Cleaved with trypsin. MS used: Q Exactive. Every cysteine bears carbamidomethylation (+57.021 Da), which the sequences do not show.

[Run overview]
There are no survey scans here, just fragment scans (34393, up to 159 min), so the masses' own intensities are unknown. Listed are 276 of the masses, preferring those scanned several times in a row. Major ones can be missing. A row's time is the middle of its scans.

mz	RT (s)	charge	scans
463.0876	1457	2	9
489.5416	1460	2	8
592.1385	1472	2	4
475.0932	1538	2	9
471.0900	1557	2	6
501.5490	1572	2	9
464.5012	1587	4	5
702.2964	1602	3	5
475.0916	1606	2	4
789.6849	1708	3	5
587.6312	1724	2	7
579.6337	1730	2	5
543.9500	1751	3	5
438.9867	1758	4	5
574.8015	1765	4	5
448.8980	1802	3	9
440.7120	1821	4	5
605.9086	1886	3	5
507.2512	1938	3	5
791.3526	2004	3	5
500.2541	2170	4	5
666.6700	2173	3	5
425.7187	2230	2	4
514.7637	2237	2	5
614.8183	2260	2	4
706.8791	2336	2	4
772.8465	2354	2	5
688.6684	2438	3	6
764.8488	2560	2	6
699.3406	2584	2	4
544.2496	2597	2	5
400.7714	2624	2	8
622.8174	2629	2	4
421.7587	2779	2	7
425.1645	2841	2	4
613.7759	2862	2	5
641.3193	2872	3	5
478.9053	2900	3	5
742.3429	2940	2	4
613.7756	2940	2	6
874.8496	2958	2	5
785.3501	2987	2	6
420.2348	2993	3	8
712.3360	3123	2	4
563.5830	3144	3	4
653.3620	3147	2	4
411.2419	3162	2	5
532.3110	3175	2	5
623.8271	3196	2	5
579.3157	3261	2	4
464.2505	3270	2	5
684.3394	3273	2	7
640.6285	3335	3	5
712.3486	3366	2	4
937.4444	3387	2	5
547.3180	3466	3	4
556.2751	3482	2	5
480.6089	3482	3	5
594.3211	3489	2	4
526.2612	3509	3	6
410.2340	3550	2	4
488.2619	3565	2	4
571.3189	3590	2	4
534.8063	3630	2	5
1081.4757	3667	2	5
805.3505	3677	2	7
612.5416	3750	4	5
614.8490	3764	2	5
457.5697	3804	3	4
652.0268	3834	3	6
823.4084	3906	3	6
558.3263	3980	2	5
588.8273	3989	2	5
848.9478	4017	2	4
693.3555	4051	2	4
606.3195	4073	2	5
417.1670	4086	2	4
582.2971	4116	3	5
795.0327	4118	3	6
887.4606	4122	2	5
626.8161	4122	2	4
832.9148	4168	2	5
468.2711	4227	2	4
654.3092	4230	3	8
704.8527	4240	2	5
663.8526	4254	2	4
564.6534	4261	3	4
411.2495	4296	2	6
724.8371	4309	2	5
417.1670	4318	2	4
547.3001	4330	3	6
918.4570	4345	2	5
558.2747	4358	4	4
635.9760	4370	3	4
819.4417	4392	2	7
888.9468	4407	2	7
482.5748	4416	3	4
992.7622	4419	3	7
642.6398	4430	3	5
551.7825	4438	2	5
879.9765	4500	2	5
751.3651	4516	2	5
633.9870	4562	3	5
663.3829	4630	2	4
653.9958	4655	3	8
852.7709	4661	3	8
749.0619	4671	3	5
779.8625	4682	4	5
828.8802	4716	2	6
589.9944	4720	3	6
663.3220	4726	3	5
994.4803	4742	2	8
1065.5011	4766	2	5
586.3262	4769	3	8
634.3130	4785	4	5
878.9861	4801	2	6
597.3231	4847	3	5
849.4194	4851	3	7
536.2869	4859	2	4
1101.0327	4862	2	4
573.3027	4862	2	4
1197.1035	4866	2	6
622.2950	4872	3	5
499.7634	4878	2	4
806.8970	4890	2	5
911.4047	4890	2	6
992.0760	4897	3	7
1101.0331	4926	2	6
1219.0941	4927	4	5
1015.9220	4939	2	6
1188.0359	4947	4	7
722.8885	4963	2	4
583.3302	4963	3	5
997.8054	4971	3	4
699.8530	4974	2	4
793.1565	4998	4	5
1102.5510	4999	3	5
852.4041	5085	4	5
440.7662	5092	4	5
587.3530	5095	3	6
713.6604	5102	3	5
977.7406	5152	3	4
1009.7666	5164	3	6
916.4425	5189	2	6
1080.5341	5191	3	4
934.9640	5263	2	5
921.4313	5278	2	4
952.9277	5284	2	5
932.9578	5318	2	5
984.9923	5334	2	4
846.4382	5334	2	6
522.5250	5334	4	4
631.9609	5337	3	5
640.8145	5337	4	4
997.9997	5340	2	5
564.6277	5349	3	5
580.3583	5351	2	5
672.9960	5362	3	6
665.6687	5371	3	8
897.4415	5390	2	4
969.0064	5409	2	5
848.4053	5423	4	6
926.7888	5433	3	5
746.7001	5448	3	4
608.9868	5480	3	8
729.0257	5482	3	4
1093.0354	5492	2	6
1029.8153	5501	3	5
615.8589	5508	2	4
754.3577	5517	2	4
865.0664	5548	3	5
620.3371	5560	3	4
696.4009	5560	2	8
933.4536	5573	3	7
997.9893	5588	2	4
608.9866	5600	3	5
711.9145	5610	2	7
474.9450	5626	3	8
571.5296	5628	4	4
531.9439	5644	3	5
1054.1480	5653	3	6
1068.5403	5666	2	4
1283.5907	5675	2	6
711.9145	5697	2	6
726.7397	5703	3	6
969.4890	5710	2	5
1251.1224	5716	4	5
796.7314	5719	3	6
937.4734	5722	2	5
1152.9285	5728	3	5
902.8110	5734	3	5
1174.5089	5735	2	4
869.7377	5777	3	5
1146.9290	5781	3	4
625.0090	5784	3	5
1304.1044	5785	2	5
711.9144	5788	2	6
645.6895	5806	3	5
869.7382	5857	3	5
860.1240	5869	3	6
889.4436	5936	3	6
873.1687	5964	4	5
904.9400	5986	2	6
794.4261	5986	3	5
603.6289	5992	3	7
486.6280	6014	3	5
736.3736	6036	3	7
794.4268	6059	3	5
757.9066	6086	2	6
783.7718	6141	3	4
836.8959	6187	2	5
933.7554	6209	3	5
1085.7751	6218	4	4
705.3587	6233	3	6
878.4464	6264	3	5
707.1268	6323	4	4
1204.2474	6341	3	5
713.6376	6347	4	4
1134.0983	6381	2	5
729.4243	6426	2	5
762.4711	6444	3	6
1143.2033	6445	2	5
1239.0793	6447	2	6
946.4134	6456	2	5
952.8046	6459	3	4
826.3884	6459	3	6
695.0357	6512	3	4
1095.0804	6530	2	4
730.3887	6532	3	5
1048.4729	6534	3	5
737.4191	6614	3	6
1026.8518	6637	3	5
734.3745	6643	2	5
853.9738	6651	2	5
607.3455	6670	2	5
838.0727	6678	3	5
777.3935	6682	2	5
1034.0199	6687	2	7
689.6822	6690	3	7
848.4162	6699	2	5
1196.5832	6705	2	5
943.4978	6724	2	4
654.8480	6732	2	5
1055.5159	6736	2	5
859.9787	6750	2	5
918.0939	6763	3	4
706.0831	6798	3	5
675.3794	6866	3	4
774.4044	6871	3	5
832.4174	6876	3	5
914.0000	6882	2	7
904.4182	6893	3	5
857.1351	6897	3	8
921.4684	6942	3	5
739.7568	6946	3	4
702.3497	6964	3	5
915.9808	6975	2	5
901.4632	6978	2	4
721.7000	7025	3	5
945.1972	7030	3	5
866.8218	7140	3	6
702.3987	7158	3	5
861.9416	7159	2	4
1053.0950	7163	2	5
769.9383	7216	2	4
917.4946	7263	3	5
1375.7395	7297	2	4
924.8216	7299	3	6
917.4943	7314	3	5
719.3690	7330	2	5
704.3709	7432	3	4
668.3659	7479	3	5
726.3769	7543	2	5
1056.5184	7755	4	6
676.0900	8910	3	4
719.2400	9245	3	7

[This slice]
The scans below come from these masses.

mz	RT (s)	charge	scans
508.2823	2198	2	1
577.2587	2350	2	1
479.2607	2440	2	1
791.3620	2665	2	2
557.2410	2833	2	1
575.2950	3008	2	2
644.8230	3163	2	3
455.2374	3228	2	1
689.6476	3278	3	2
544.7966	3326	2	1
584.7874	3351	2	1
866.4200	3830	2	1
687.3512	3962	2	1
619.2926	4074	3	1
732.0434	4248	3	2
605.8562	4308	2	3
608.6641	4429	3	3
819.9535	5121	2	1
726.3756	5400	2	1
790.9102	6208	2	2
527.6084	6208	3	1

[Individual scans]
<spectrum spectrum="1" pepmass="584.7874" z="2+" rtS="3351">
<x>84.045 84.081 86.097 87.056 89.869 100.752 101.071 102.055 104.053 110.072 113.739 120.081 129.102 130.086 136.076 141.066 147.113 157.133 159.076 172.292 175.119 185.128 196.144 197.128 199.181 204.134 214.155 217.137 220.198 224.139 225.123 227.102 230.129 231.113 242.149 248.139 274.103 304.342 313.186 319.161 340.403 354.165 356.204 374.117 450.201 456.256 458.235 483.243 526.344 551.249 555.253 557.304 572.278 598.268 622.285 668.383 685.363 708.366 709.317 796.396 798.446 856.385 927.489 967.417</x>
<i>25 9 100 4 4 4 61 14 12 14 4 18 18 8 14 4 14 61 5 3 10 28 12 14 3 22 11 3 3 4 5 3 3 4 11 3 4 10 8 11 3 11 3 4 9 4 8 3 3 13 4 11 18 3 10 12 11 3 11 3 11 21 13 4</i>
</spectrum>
Fragment annotation: 147.113 (y1 +K), 204.134 (y2 +G), 319.161 (y3 +D), 450.201 (y4 +M), 551.249 (y5 +T), 622.285 (y6 +A), 709.317 (y7 +S), 856.385 (y8 +F), 185.128 (b2 +AL), 313.186 (b3 +Q), 129.102 (y1-18), 130.086 (y1-17), 967.417 (y9-17), 157.133 (a2), 141.066 (internal-SA-18), 159.076 (internal-SA), 214.155 (internal-LQ-28), 242.149 (internal-LQ), 84.045 (Q-17 immonium), 84.081 (K-17 immonium), 86.097 (L/I immonium), 101.071 (Q immonium), 104.053 (M immonium), 120.081 (F immonium)
Match: ALQFSATMDGK
ID confidence: confident

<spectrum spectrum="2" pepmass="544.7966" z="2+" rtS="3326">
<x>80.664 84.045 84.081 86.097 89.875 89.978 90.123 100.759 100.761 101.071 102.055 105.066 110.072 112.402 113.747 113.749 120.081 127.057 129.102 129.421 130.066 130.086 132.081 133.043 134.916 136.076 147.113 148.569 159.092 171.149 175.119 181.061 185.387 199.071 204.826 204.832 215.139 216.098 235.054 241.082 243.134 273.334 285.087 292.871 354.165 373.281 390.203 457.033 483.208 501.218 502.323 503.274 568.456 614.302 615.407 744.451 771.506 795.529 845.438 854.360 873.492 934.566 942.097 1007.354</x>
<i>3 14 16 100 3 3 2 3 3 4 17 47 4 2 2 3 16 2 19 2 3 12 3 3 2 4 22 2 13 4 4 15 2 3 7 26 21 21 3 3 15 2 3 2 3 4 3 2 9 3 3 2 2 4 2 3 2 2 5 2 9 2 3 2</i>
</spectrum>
Fragment annotation: 147.113 (y1 +K), 373.281 (y3 +LI), 502.323 (y4 +E), 615.407 (y5 +I), 744.451 (y6 +E), 873.492 (y7 +E), 216.098 (b2 +SQ), 129.102 (y1-18), 130.086 (y1-17), 199.071 (b2-17), 501.218 (internal-EEIE), 84.045 (E-18 immonium), 84.081 (K-17 immonium), 86.097 (L/I immonium), 101.071 (Q immonium), 102.055 (E immonium)
Match: SQEEIELIK
ID confidence: confident

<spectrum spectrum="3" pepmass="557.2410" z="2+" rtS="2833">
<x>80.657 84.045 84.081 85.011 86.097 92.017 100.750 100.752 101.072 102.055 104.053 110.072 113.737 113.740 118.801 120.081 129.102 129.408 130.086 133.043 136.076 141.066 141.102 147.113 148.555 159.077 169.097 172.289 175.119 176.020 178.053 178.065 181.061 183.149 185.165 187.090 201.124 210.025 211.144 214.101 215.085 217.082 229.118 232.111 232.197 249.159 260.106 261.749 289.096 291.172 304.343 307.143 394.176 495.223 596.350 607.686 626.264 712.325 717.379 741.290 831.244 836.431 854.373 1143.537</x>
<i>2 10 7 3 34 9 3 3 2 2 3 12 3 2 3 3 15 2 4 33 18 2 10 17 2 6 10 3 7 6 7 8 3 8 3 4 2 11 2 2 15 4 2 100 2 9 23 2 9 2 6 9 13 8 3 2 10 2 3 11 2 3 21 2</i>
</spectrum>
Fragment annotation: 147.113 (y1 +K), 307.143 (y2 +C), 394.176 (y3 +S), 495.223 (y4 +T), 626.264 (y5 +M), 741.290 (y6 +D), 854.373 (y7 +L), 260.106 (b2 +CV), 129.102 (y1-18), 130.086 (y1-17), 133.043 (a1), 232.111 (a2), 201.124 (internal-LD-28), 229.118 (internal-LD), 84.081 (K-17 immonium), 86.097 (L/I immonium), 104.053 (M immonium)
Match: CVLDMTSCK
ID confidence: confident

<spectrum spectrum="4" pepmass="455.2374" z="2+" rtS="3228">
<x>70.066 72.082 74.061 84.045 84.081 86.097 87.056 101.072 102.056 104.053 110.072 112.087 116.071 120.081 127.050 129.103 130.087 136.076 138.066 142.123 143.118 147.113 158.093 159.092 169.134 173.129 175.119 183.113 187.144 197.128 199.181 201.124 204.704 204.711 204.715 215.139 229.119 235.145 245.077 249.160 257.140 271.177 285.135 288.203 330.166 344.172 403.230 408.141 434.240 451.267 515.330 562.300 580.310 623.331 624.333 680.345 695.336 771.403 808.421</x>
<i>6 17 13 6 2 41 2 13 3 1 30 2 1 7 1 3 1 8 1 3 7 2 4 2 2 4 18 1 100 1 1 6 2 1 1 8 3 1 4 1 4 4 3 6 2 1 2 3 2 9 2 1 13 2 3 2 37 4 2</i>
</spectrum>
Fragment annotation: 175.119 (y1 +R), 288.203 (y2 +L), 451.267 (y3 +Y), 580.310 (y4 +E), 695.336 (y5 +D), 808.421 (y6 +L), 215.139 (b2 +TL), 330.166 (b3 +D), 158.093 (y1-17), 271.177 (y2-17), 434.240 (y3-17), 562.300 (y4-18), 197.128 (b2-18), 74.061 (a1), 187.144 (a2), 201.124 (internal-LD-28), 229.119 (internal-LD), 245.077 (internal-DE), 408.141 (internal-DEY), 84.045 (E-18 immonium), 86.097 (L/I immonium), 102.056 (E immonium), 112.087 (R-17 immonium), 136.076 (Y immonium)
Match: TLDEYLR
ID confidence: confident

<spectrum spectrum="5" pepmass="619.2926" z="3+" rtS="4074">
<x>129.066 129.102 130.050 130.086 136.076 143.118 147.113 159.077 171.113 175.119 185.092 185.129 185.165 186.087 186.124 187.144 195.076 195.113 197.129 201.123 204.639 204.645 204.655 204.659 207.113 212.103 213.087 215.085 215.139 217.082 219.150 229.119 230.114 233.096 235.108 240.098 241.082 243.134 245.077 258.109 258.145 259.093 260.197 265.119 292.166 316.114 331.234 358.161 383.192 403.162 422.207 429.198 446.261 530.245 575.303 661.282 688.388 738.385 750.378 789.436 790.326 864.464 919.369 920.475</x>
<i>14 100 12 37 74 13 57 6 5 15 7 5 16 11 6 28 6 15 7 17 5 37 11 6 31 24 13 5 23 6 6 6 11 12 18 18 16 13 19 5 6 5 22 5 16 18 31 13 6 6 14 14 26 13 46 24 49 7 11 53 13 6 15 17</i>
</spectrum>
Fragment annotation: 147.113 (y1 +K), 260.197 (y2 +L), 331.234 (y3 +A), 446.261 (y4 +D), 575.303 (y5 +E), 688.388 (y6 +L), 789.436 (y7 +T), 920.475 (y8 +M), 258.109 (b2 +QE), 129.102 (y1-18), 130.086 (y1-17), 240.098 (b2-18), 241.082 (b2-17), 403.162 (b3-18), 661.282 (b5-17), 790.326 (b6-17), 919.369 (b7-17), 230.114 (a2), 185.129 (internal-AL), 187.144 (internal-TL-28), 197.129 (internal-TL-18), 215.085 (internal-MT-18), 215.139 (internal-TL), 217.082 (internal-ED-28), 233.096 (internal-MT), 243.134 (internal-LE), 245.077 (internal-ED), 258.145 (internal-KE), 259.093 (internal-EE), 292.166 (internal-YK), 316.114 (internal-EDA), 358.161 (internal-LED), 429.198 (internal-LEDA), 136.076 (Y immonium)
Match: QEYKEEEMTLEDALK
ID confidence: confident

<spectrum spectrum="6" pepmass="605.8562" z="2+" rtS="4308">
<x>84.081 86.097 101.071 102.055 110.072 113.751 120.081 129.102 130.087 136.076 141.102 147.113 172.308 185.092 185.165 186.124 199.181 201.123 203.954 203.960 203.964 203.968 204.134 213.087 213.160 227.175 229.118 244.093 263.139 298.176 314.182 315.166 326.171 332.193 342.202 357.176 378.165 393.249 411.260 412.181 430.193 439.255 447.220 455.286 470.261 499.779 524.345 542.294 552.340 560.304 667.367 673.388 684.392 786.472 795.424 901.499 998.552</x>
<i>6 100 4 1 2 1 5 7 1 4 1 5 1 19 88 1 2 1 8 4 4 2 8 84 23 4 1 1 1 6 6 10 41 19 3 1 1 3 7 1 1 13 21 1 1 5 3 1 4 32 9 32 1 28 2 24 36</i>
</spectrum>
Fragment annotation: 147.113 (y1 +K), 204.134 (y2 +G), 332.193 (y3 +Q), 447.220 (y4 +D), 560.304 (y5 +L), 673.388 (y6 +L), 786.472 (y7 +I), 901.499 (y8 +D), 998.552 (y9 +P), 499.779 (y9(2+)), 213.160 (b2 +IV), 129.102 (y1-18), 130.087 (y1-17), 186.124 (y2-18), 314.182 (y3-18), 315.166 (y3-17), 430.193 (y4-17), 542.294 (y5-18), 185.165 (a2), 185.092 (internal-PD-28), 199.181 (internal-IL-28), 201.123 (internal-DI-28), 213.087 (internal-PD), 227.175 (internal-IL), 229.118 (internal-DI), 244.093 (internal-DQ), 326.171 (internal-PDI), 342.202 (internal-DIL), 357.176 (internal-LDQ), 439.255 (internal-PDIL), 455.286 (internal-DILL), 470.261 (internal-LLDQ), 552.340 (internal-PDILL), 667.367 (internal-PDILLD), 84.081 (K-17 immonium), 86.097 (L/I immonium), 101.071 (Q immonium)
Match: IVPDILLDQGK
ID confidence: confident

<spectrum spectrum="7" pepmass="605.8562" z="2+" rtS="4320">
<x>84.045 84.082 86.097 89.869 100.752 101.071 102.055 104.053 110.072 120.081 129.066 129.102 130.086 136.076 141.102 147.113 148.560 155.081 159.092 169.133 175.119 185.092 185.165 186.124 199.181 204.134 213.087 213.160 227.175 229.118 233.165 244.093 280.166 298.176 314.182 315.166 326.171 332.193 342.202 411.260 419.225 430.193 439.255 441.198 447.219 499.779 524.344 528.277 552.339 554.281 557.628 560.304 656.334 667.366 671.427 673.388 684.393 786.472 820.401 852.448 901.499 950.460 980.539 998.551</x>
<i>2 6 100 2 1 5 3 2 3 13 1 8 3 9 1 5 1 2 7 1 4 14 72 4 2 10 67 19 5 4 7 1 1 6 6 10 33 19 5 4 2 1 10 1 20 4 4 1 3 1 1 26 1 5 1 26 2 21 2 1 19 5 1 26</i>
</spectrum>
Same precursor as scan 6 and at about the same time. Shared peaks include scan 6's y3, y4, y5, y6, y7, y8, y9 and y9(2+).
Fragment annotation: 147.113 (y1 +K), 204.134 (y2 +G), 332.193 (y3 +Q), 447.219 (y4 +D), 560.304 (y5 +L), 673.388 (y6 +L), 786.472 (y7 +I), 901.499 (y8 +D), 998.551 (y9 +P), 499.779 (y9(2+)), 213.160 (b2 +IV), 129.102 (y1-18), 130.086 (y1-17), 186.124 (y2-18), 314.182 (y3-18), 315.166 (y3-17), 430.193 (y4-17), 980.539 (y9-18), 185.165 (a2), 185.092 (internal-PD-28), 199.181 (internal-IL-28), 213.087 (internal-PD), 227.175 (internal-IL), 229.118 (internal-DI), 244.093 (internal-DQ), 326.171 (internal-PDI), 342.202 (internal-DIL), 439.255 (internal-PDIL), 552.339 (internal-PDILL), 667.366 (internal-PDILLD), 84.045 (Q-17 immonium), 84.082 (K-17 immonium), 86.097 (L/I immonium), 101.071 (Q immonium)
Match: IVPDILLDQGK
ID confidence: confident

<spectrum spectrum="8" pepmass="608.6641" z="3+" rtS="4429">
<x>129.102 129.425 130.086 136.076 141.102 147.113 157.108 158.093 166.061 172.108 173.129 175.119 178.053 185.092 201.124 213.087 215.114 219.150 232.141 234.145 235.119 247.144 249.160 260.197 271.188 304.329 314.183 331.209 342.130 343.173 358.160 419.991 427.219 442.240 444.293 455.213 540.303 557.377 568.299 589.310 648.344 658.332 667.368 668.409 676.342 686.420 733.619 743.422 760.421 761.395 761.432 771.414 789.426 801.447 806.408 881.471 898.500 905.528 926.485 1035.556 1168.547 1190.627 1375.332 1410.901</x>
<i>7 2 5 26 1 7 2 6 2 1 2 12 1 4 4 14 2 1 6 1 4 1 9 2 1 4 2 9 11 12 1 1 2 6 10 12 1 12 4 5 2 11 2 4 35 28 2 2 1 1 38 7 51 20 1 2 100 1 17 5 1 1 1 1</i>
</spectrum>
Fragment annotation: 175.119 (y1 +R), 232.141 (y2 +G), 331.209 (y3 +V), 444.293 (y4 +I), 557.377 (y5 +L), 686.420 (y6 +E), 801.447 (y7 +D), 898.500 (y8 +P), 1035.556 (y9 +H), 343.173 (b3 +RAD), 442.240 (b4 +V), 589.310 (b5 +F), 676.342 (b6 +S), 789.426 (b7 +I), 926.485 (b8 +H), 157.108 (y1-18), 158.093 (y1-17), 215.114 (y2-17), 314.183 (y3-17), 668.409 (y6-18), 881.471 (y8-17), 658.332 (b6-18), 771.414 (b7-18), 648.344 (a6), 761.432 (a7), 173.129 (internal-SI-28), 185.092 (internal-PD-28), 201.124 (internal-SI), 213.087 (internal-PD), 219.150 (internal-VF-28), 235.119 (internal-HP), 247.144 (internal-VF), 342.130 (internal-PDE), 358.160 (internal-DEL), 455.213 (internal-PDEL), 568.299 (internal-PDELI), 667.368 (internal-PDELIV)
Match: RADVFSIHPDELIVGR
ID confidence: confident

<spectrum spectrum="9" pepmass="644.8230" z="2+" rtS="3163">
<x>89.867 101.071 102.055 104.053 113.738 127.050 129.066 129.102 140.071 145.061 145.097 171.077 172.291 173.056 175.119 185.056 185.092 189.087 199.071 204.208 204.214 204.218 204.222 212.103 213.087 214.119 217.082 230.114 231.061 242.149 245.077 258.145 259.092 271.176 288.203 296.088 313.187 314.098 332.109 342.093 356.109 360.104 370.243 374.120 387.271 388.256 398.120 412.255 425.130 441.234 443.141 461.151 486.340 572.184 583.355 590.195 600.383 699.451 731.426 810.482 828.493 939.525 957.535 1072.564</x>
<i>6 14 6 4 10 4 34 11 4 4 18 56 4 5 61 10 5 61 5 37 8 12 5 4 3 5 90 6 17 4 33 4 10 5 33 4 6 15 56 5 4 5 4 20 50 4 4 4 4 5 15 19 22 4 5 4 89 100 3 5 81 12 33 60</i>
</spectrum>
Fragment annotation: 175.119 (y1 +R), 288.203 (y2 +I), 387.271 (y3 +V), 486.340 (y4 +V), 600.383 (y5 +N), 699.451 (y6 +V), 828.493 (y7 +E), 957.535 (y8 +E), 1072.564 (y9 +D), 217.082 (b2 +TD), 332.109 (b3 +D), 461.151 (b4 +E), 590.195 (b5 +E), 271.176 (y2-17), 370.243 (y3-17), 583.355 (y5-17), 810.482 (y7-18), 939.525 (y8-18), 199.071 (b2-18), 314.098 (b3-18), 443.141 (b4-18), 572.184 (b5-18), 189.087 (a2), 214.119 (internal-VN), 231.061 (internal-DD), 245.077 (internal-DE), 259.092 (internal-EE), 313.187 (internal-VNV), 342.093 (internal-DDE-18), 356.109 (internal-DEE-18), 360.104 (internal-DDE), 374.120 (internal-DEE), 412.255 (internal-VNVV), 102.055 (E immonium)
Match: TDDEEVNVVIR
ID confidence: confident

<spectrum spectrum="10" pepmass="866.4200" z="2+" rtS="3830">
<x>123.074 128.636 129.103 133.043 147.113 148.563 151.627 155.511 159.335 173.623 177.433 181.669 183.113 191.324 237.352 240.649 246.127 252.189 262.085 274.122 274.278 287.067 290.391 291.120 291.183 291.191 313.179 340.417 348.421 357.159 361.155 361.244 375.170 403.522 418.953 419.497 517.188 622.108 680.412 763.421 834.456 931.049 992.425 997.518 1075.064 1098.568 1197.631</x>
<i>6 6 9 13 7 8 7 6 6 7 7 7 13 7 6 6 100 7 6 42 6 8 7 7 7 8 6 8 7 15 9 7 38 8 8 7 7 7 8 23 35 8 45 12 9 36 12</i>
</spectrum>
Fragment annotation: 147.113 (y1 +K), 361.244 (y3 +TI), 763.421 (y7), 834.456 (y8 +A), 997.518 (y9 +Y), 1098.568 (y10 +T), 1197.631 (y11 +V), 274.122 (b2 +CL), 375.170 (b3 +T), 129.103 (y1-18), 357.159 (b3-18), 517.188 (b4-18), 133.043 (a1), 246.127 (a2), 262.085 (internal-TC), 361.155 (internal-TCV)
Match: CLTCVTYATSDVTIK
ID confidence: confident

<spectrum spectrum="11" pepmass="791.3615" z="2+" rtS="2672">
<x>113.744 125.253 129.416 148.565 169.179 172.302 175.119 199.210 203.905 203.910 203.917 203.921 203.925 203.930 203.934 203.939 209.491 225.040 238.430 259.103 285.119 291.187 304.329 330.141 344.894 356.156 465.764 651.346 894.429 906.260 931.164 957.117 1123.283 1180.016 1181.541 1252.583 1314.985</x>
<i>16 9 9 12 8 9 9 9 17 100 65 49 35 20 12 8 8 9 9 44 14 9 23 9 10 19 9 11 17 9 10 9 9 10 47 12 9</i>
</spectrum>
Fragment annotation: 175.119 (y1 +R), 651.346 (y5), 894.429 (y7 +QD), 1181.541 (y10 +GTE), 1252.583 (y11 +A), 259.103 (b3 +SGN), 330.141 (b4 +A)
Match: SGNAAGTEQDFTVER
ID confidence: fairly confident

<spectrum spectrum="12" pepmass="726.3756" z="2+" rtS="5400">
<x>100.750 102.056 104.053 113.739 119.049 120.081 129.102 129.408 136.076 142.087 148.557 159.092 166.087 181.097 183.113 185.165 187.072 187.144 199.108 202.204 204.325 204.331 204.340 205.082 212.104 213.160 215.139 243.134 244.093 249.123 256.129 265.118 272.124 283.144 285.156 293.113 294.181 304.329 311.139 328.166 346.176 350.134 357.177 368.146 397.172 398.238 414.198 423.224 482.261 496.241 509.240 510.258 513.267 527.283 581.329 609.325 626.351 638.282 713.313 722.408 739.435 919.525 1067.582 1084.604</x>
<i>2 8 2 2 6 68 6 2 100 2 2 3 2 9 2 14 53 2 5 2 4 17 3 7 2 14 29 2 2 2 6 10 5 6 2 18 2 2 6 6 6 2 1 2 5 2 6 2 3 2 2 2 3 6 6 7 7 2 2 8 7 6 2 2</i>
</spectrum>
Fragment annotation: 205.082 (y2 +EG), 368.146 (y3 +Y), 713.313 (y6 +PTF), 213.160 (b2 +VI), 626.351 (b6), 739.435 (b7 +L), 1084.604 (b10 +PTF), 187.072 (y2-18), 350.134 (y3-18), 609.325 (b6-17), 722.408 (b7-17), 919.525 (b9-18), 1067.582 (b10-17), 185.165 (a2), 181.097 (internal-PT-18), 199.108 (internal-PT), 215.139 (internal-EL-28), 243.134 (internal-EL), 244.093 (internal-NE), 249.123 (internal-TF), 265.118 (internal-YE-28), 283.144 (internal-FY-28), 285.156 (internal-LGN), 293.113 (internal-YE), 311.139 (internal-FY), 328.166 (internal-PTF-18), 346.176 (internal-PTF), 357.177 (internal-NEL), 398.238 (internal-ILGN), 414.198 (internal-LGNE), 509.240 (internal-PTFY), 638.282 (internal-PTFYE), 102.056 (E immonium), 120.081 (F immonium), 136.076 (Y immonium)
Match: VILGNELPTFYEG
ID confidence: fairly confident

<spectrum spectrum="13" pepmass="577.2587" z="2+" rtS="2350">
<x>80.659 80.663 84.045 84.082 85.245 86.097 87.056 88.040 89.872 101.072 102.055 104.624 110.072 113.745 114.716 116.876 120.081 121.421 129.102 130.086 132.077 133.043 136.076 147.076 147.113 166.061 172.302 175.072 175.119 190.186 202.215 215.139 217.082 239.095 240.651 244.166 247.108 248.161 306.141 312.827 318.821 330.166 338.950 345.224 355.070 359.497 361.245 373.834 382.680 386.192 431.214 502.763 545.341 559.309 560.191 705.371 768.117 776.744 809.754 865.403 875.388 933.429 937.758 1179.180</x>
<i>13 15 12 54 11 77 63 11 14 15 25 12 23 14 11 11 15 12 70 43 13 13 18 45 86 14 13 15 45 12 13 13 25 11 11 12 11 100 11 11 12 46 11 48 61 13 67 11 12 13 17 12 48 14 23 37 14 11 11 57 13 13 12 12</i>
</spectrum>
Fragment annotation: 175.119 (y1 +R), 345.224 (y3 +GL), 545.341 (y5 +SL), 705.371 (y6 +C), 865.403 (y7 +C), 175.072 (b2 +SS), 147.076 (a2), 86.097 (L/I immonium), 87.056 (N immonium), 133.043 (C(cam) immonium)
Match: SSNCCSLGLR
ID confidence: confident

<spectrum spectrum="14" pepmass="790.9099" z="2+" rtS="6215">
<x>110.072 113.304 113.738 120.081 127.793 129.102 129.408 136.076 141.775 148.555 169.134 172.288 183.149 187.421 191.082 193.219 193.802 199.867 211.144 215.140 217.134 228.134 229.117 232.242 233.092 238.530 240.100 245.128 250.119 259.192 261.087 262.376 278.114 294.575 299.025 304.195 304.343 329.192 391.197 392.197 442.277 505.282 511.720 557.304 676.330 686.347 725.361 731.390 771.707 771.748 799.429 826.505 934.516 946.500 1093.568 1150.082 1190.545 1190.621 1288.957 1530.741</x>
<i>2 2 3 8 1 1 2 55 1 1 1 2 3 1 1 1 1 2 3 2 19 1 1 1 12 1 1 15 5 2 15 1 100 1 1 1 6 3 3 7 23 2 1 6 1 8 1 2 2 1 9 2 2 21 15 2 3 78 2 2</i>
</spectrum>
Fragment annotation: 329.192 (y3 +GPR), 442.277 (y4 +L), 557.304 (y5 +D), 686.347 (y6 +E), 799.429 (y7 +L), 946.500 (y8 +F), 1093.568 (y9 +F), 1190.621 (y10 +P), 278.114 (b2 +YN), 391.197 (b3 +I), 261.087 (b2-17), 250.119 (a2), 183.149 (internal-IP-28), 211.144 (internal-IP), 217.134 (internal-PF-28), 228.134 (internal-NI), 229.117 (internal-DL), 245.128 (internal-PF), 392.197 (internal-PFF), 505.282 (internal-IPFF), 120.081 (F immonium), 136.076 (Y immonium)
Match: YNIPFFLEDLGPR
ID confidence: confident

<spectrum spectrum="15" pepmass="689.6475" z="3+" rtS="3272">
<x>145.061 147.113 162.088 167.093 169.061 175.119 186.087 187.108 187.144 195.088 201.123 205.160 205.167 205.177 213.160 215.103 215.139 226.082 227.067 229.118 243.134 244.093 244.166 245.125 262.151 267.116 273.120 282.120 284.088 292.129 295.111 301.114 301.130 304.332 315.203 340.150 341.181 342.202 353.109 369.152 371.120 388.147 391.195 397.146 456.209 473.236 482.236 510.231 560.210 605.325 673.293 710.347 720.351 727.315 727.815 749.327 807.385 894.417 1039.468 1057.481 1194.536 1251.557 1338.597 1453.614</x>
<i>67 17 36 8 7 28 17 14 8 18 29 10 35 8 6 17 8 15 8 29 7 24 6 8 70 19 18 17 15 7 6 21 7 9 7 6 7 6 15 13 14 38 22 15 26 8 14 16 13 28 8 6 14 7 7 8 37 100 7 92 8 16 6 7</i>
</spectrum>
Fragment annotation: 175.119 (y1 +R), 262.151 (y2 +S), 391.195 (y3 +E), 605.325 (y5 +TI), 720.351 (y6 +D), 807.385 (y7 +S), 894.417 (y8 +S), 1057.481 (y9 +Y), 1194.536 (y10 +H), 1251.557 (y11 +G), 1338.597 (y12 +S), 1453.614 (y13 +D), 727.315 (y13(2+)), 145.061 (b2 +SG), 273.120 (b3 +Q), 388.147 (b4 +D), 1039.468 (y9-18), 371.120 (b4-17), 245.125 (a3), 167.093 (internal-GH-28), 186.087 (internal-GQ), 187.144 (internal-TI-28), 195.088 (internal-GH), 201.123 (internal-DL-28), 215.139 (internal-TI), 229.118 (internal-DL), 243.134 (internal-IE), 244.093 (internal-QD), 282.120 (internal-SGH), 301.114 (internal-GQD), 301.130 (internal-HY), 342.202 (internal-DLL), 397.146 (internal-DSGH), 727.815 (y13(2+) M+1)
Match: SGQDLLDSGHYSSDTIESR
ID confidence: confident

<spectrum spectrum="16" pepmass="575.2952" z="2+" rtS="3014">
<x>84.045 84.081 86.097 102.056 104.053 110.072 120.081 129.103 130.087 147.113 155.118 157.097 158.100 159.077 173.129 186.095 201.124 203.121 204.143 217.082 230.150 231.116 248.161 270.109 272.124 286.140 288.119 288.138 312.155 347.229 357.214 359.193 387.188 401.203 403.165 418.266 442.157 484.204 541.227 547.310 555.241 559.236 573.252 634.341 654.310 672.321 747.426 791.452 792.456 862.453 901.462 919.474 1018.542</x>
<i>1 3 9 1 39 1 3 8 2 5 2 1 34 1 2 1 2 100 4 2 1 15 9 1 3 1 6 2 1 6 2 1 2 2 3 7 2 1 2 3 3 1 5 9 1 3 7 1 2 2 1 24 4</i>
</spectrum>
Fragment annotation: 147.113 (y1 +K), 248.161 (y2 +T), 347.229 (y3 +V), 418.266 (y4 +A), 547.310 (y5 +E), 634.341 (y6 +S), 747.426 (y7 +I), 862.453 (y8 +D), 919.474 (y9 +G), 1018.542 (y10 +V), 231.116 (b2 +MV), 288.138 (b3 +G), 403.165 (b4 +D), 129.103 (y1-18), 130.087 (y1-17), 230.150 (y2-18), 901.462 (y9-18), 203.121 (a2), 157.097 (internal-VG), 173.129 (internal-IS-28), 201.124 (internal-IS), 217.082 (internal-SE), 270.109 (internal-SEA-18), 272.124 (internal-VGD), 286.140 (internal-GDI), 288.119 (internal-SEA), 387.188 (internal-SEAV), 401.203 (internal-ISEA), 84.045 (E-18 immonium), 84.081 (K-17 immonium), 86.097 (L/I immonium), 102.056 (E immonium), 104.053 (M immonium)
Match: MVGDISEAVTK
ID confidence: confident

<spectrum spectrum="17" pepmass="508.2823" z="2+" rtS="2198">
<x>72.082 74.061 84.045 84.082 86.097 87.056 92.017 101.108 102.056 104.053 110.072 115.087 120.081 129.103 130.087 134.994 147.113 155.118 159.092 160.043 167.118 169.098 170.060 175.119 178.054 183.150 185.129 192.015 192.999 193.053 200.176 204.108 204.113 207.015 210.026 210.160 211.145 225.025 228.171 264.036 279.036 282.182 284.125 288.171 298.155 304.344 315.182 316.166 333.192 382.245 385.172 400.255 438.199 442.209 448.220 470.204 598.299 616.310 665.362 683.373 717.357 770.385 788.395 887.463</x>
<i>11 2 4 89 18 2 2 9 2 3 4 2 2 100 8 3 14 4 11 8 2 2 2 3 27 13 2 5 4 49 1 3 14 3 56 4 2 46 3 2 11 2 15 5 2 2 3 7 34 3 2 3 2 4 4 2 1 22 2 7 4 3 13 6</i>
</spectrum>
Fragment annotation: 147.113 (y1 +K), 333.192 (y2 +W), 448.220 (y3 +D), 616.310 (y5 +PA), 717.357 (y6 +T), 788.395 (y7 +A), 887.463 (y8 +V), 228.171 (b2 +KV), 400.255 (b4 +AT), 683.373 (b7 +PAD), 129.103 (y1-18), 130.087 (y1-17), 315.182 (y2-18), 316.166 (y2-17), 598.299 (y5-18), 770.385 (y7-18), 210.160 (b2-18), 211.145 (b2-17), 282.182 (b3-17), 382.245 (b4-18), 665.362 (b7-18), 101.108 (a1), 200.176 (a2), 284.125 (internal-PAD), 385.172 (internal-TPAD), 470.204 (internal-PADW), 72.082 (V immonium), 74.061 (T immonium), 84.082 (K-17 immonium), 159.092 (W immonium)
Match: KVATPADWK
ID confidence: confident

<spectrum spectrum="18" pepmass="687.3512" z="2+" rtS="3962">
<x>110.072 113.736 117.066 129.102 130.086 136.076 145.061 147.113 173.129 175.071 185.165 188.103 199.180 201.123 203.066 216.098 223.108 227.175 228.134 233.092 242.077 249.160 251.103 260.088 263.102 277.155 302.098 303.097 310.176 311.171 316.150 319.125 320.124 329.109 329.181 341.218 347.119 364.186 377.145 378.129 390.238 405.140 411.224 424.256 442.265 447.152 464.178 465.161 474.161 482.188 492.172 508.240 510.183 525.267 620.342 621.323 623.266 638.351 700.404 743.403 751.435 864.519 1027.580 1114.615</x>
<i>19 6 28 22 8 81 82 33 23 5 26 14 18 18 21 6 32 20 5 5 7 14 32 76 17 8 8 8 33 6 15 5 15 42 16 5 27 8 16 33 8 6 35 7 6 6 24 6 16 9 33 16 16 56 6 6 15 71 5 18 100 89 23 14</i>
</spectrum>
Fragment annotation: 147.113 (y1 +K), 310.176 (y2 +Y), 411.224 (y3 +T), 525.267 (y4 +N), 638.351 (y5 +L), 751.435 (y6 +I), 864.519 (y7 +I), 1027.580 (y8 +Y), 1114.615 (y9 +S), 145.061 (b2 +SG), 260.088 (b3 +D), 347.119 (b4 +S), 510.183 (b5 +Y), 623.266 (b6 +I), 129.102 (y1-18), 130.086 (y1-17), 508.240 (y4-17), 620.342 (y5-18), 621.323 (y5-17), 242.077 (b3-18), 329.109 (b4-18), 492.172 (b5-18), 117.066 (a2), 319.125 (a4), 482.188 (a5), 175.071 (internal-DS-28), 188.103 (internal-NT-28), 199.180 (internal-II-28), 203.066 (internal-DS), 216.098 (internal-NT), 223.108 (internal-SY-28), 227.175 (internal-II), 228.134 (internal-LN), 233.092 (internal-SY-18), 249.160 (internal-YI-28), 251.103 (internal-SY), 277.155 (internal-YI), 311.171 (internal-LNT-18), 329.181 (internal-LNT), 341.218 (internal-ILN), 364.186 (internal-SYI), 390.238 (internal-YII), 442.265 (internal-ILNT), 136.076 (Y immonium)
Match: SGDSYIILNTYK
ID confidence: confident

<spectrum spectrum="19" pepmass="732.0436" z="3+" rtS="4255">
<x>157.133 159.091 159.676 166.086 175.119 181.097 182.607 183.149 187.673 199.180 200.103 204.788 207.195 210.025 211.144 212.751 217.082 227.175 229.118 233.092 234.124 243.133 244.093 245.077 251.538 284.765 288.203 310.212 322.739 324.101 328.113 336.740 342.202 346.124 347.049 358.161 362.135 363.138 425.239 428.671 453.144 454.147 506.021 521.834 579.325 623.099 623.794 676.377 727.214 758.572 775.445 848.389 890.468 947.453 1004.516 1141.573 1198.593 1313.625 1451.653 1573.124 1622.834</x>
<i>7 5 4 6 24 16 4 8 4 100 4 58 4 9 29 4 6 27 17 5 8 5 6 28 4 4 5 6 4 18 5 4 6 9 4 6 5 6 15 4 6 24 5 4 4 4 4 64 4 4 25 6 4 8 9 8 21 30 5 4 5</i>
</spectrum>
Fragment annotation: 175.119 (y1 +R), 288.203 (y2 +I), 579.325 (y4 +YQ), 676.377 (y5 +P), 775.445 (y6 +V), 890.468 (y7 +D), 1004.516 (y8 +N), 1141.573 (y9 +H), 1198.593 (y10 +G), 1313.625 (y11 +D), 1622.834 (y14 +PLV), 227.175 (b2 +IL), 342.202 (b3 +D), 199.180 (a2), 183.149 (internal-PL-28), 211.144 (internal-PL), 217.082 (internal-DE-28), 229.118 (internal-LD), 245.077 (internal-DE), 310.212 (internal-PLV), 328.113 (internal-DET-18), 346.124 (internal-DET), 358.161 (internal-LDE), 425.239 (internal-PLVD)
Match: ILDETPLVDGHNDVPYQIR
ID confidence: confident

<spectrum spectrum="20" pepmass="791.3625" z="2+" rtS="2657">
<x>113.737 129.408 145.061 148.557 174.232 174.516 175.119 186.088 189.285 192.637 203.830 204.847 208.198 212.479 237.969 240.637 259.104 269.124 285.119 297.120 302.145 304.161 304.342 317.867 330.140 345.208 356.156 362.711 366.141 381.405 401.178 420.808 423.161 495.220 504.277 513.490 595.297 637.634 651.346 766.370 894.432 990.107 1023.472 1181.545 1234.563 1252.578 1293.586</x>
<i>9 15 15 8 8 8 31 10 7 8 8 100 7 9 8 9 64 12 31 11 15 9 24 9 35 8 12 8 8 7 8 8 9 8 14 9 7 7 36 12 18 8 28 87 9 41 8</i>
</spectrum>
The same precursor as scan 11 and at about the same time. The peaks in common include that scan's b3, b4, y1, y5, y7, y10 and y11.
Fragment annotation: 175.119 (y1 +R), 304.161 (y2 +E), 504.277 (y4 +TV), 651.346 (y5 +F), 766.370 (y6 +D), 894.432 (y7 +Q), 1023.472 (y8 +E), 1181.545 (y10 +GT), 1252.578 (y11 +A), 145.061 (b2 +SG), 259.104 (b3 +N), 330.140 (b4 +A), 401.178 (b5 +A), 1234.563 (y11-18), 302.145 (a4), 186.088 (internal-NA)
Match: SGNAAGTEQDFTVER
ID confidence: confident

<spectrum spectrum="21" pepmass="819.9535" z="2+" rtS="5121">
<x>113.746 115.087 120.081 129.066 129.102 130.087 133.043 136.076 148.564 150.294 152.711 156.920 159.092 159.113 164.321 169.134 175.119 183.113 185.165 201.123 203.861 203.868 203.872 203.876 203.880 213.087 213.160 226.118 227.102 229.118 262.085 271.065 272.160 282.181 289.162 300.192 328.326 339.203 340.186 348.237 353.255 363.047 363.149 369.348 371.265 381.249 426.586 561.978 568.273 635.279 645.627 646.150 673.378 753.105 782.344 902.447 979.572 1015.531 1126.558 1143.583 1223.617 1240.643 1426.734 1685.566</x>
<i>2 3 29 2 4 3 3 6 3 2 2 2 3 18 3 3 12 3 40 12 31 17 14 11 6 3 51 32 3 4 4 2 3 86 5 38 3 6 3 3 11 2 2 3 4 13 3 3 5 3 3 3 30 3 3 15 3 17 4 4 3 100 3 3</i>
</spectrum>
Fragment annotation: 175.119 (y1 +R), 289.162 (y2 +N), 673.378 (y5 +WVV), 902.447 (y7 +ND), 1015.531 (y8 +I), 1143.583 (y9 +Q), 1240.643 (y10 +P), 1426.734 (y12 +SV), 213.160 (b2 +VL), 300.192 (b3 +S), 1126.558 (y9-17), 1223.617 (y10-17), 282.181 (b3-18), 381.249 (b4-18), 185.165 (a2), 183.113 (internal-LS-18), 201.123 (internal-LS), 226.118 (internal-PQ), 339.203 (internal-PQI), 568.273 (internal-PQIND), 159.092 (W immonium)
Match: VLSVPQINDWVVNR
ID confidence: confident

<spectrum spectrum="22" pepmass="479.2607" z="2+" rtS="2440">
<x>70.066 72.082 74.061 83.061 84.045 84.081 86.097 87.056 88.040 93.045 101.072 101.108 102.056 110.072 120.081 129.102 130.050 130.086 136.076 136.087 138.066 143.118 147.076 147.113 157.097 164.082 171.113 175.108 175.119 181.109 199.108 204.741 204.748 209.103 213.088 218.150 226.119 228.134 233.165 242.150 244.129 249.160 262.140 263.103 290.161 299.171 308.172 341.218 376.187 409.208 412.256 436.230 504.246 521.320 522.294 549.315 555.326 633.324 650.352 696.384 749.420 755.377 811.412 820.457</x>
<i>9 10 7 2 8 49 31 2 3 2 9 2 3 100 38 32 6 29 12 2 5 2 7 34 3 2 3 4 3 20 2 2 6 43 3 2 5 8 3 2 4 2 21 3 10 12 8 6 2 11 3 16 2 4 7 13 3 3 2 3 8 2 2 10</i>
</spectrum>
Fragment annotation: 147.113 (y1 +K), 262.140 (y2 +D), 409.208 (y3 +F), 522.294 (y4 +L), 650.352 (y5 +Q), 749.420 (y6 +V), 820.457 (y7 +A), 209.103 (b2 +HA), 308.172 (b3 +V), 436.230 (b4 +Q), 549.315 (b5 +L), 696.384 (b6 +F), 811.412 (b7 +D), 129.102 (y1-18), 130.086 (y1-17), 244.129 (y2-18), 633.324 (y5-17), 290.161 (b3-18), 181.109 (a2), 521.320 (a5), 143.118 (internal-AV-28), 171.113 (internal-AV), 228.134 (internal-VQ), 242.150 (internal-QL), 263.103 (internal-FD), 299.171 (internal-AVQ), 341.218 (internal-VQL), 376.187 (internal-LFD), 412.256 (internal-AVQL), 504.246 (internal-QLFD), 72.082 (V immonium), 84.045 (Q-17 immonium), 84.081 (K-17 immonium), 86.097 (L/I immonium), 88.040 (D immonium), 101.072 (Q immonium), 101.108 (K immonium), 110.072 (H immonium), 120.081 (F immonium)
Match: HAVQLFDK
ID confidence: confident

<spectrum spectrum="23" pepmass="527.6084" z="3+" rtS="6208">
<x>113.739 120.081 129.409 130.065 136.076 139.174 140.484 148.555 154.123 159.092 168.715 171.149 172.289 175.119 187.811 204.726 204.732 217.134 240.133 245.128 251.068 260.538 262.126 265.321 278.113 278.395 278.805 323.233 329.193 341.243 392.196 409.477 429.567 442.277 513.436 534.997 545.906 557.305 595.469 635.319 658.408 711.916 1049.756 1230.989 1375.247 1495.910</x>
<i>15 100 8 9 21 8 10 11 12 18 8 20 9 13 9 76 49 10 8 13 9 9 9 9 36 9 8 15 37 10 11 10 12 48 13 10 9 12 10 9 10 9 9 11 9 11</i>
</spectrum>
Same neutral mass as scan 14, in a different charge state and at about the same time. The peaks in common include that scan's b2, y3, y4 and y5.
Fragment annotation: 175.119 (y1 +R), 329.193 (y3 +GP), 442.277 (y4 +L), 557.305 (y5 +D), 278.113 (b2 +YN), 635.319 (b5 +IPF), 392.196 (internal-PFF), 120.081 (F immonium), 136.076 (Y immonium)
Match: YNIPFFLEDLGPR
ID confidence: confident

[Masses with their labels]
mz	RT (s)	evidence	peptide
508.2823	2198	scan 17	KVATPADWK
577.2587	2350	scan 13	SSNCCSLGLR
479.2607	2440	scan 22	HAVQLFDK
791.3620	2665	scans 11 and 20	SGNAAGTEQDFTVER
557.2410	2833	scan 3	CVLDMTSCK
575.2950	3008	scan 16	MVGDISEAVTK
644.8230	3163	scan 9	TDDEEVNVVIR
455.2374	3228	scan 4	TLDEYLR
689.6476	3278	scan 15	SGQDLLDSGHYSSDTIESR
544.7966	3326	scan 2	SQEEIELIK
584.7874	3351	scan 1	ALQFSATMDGK
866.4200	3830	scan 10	CLTCVTYATSDVTIK
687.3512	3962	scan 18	SGDSYIILNTYK
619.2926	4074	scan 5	QEYKEEEMTLEDALK
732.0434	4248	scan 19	ILDETPLVDGHNDVPYQIR
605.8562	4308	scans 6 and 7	IVPDILLDQGK
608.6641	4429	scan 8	RADVFSIHPDELIVGR
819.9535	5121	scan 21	VLSVPQINDWVVNR
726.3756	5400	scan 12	VILGNELPTFYEG
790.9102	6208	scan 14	YNIPFFLEDLGPR
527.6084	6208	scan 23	YNIPFFLEDLGPR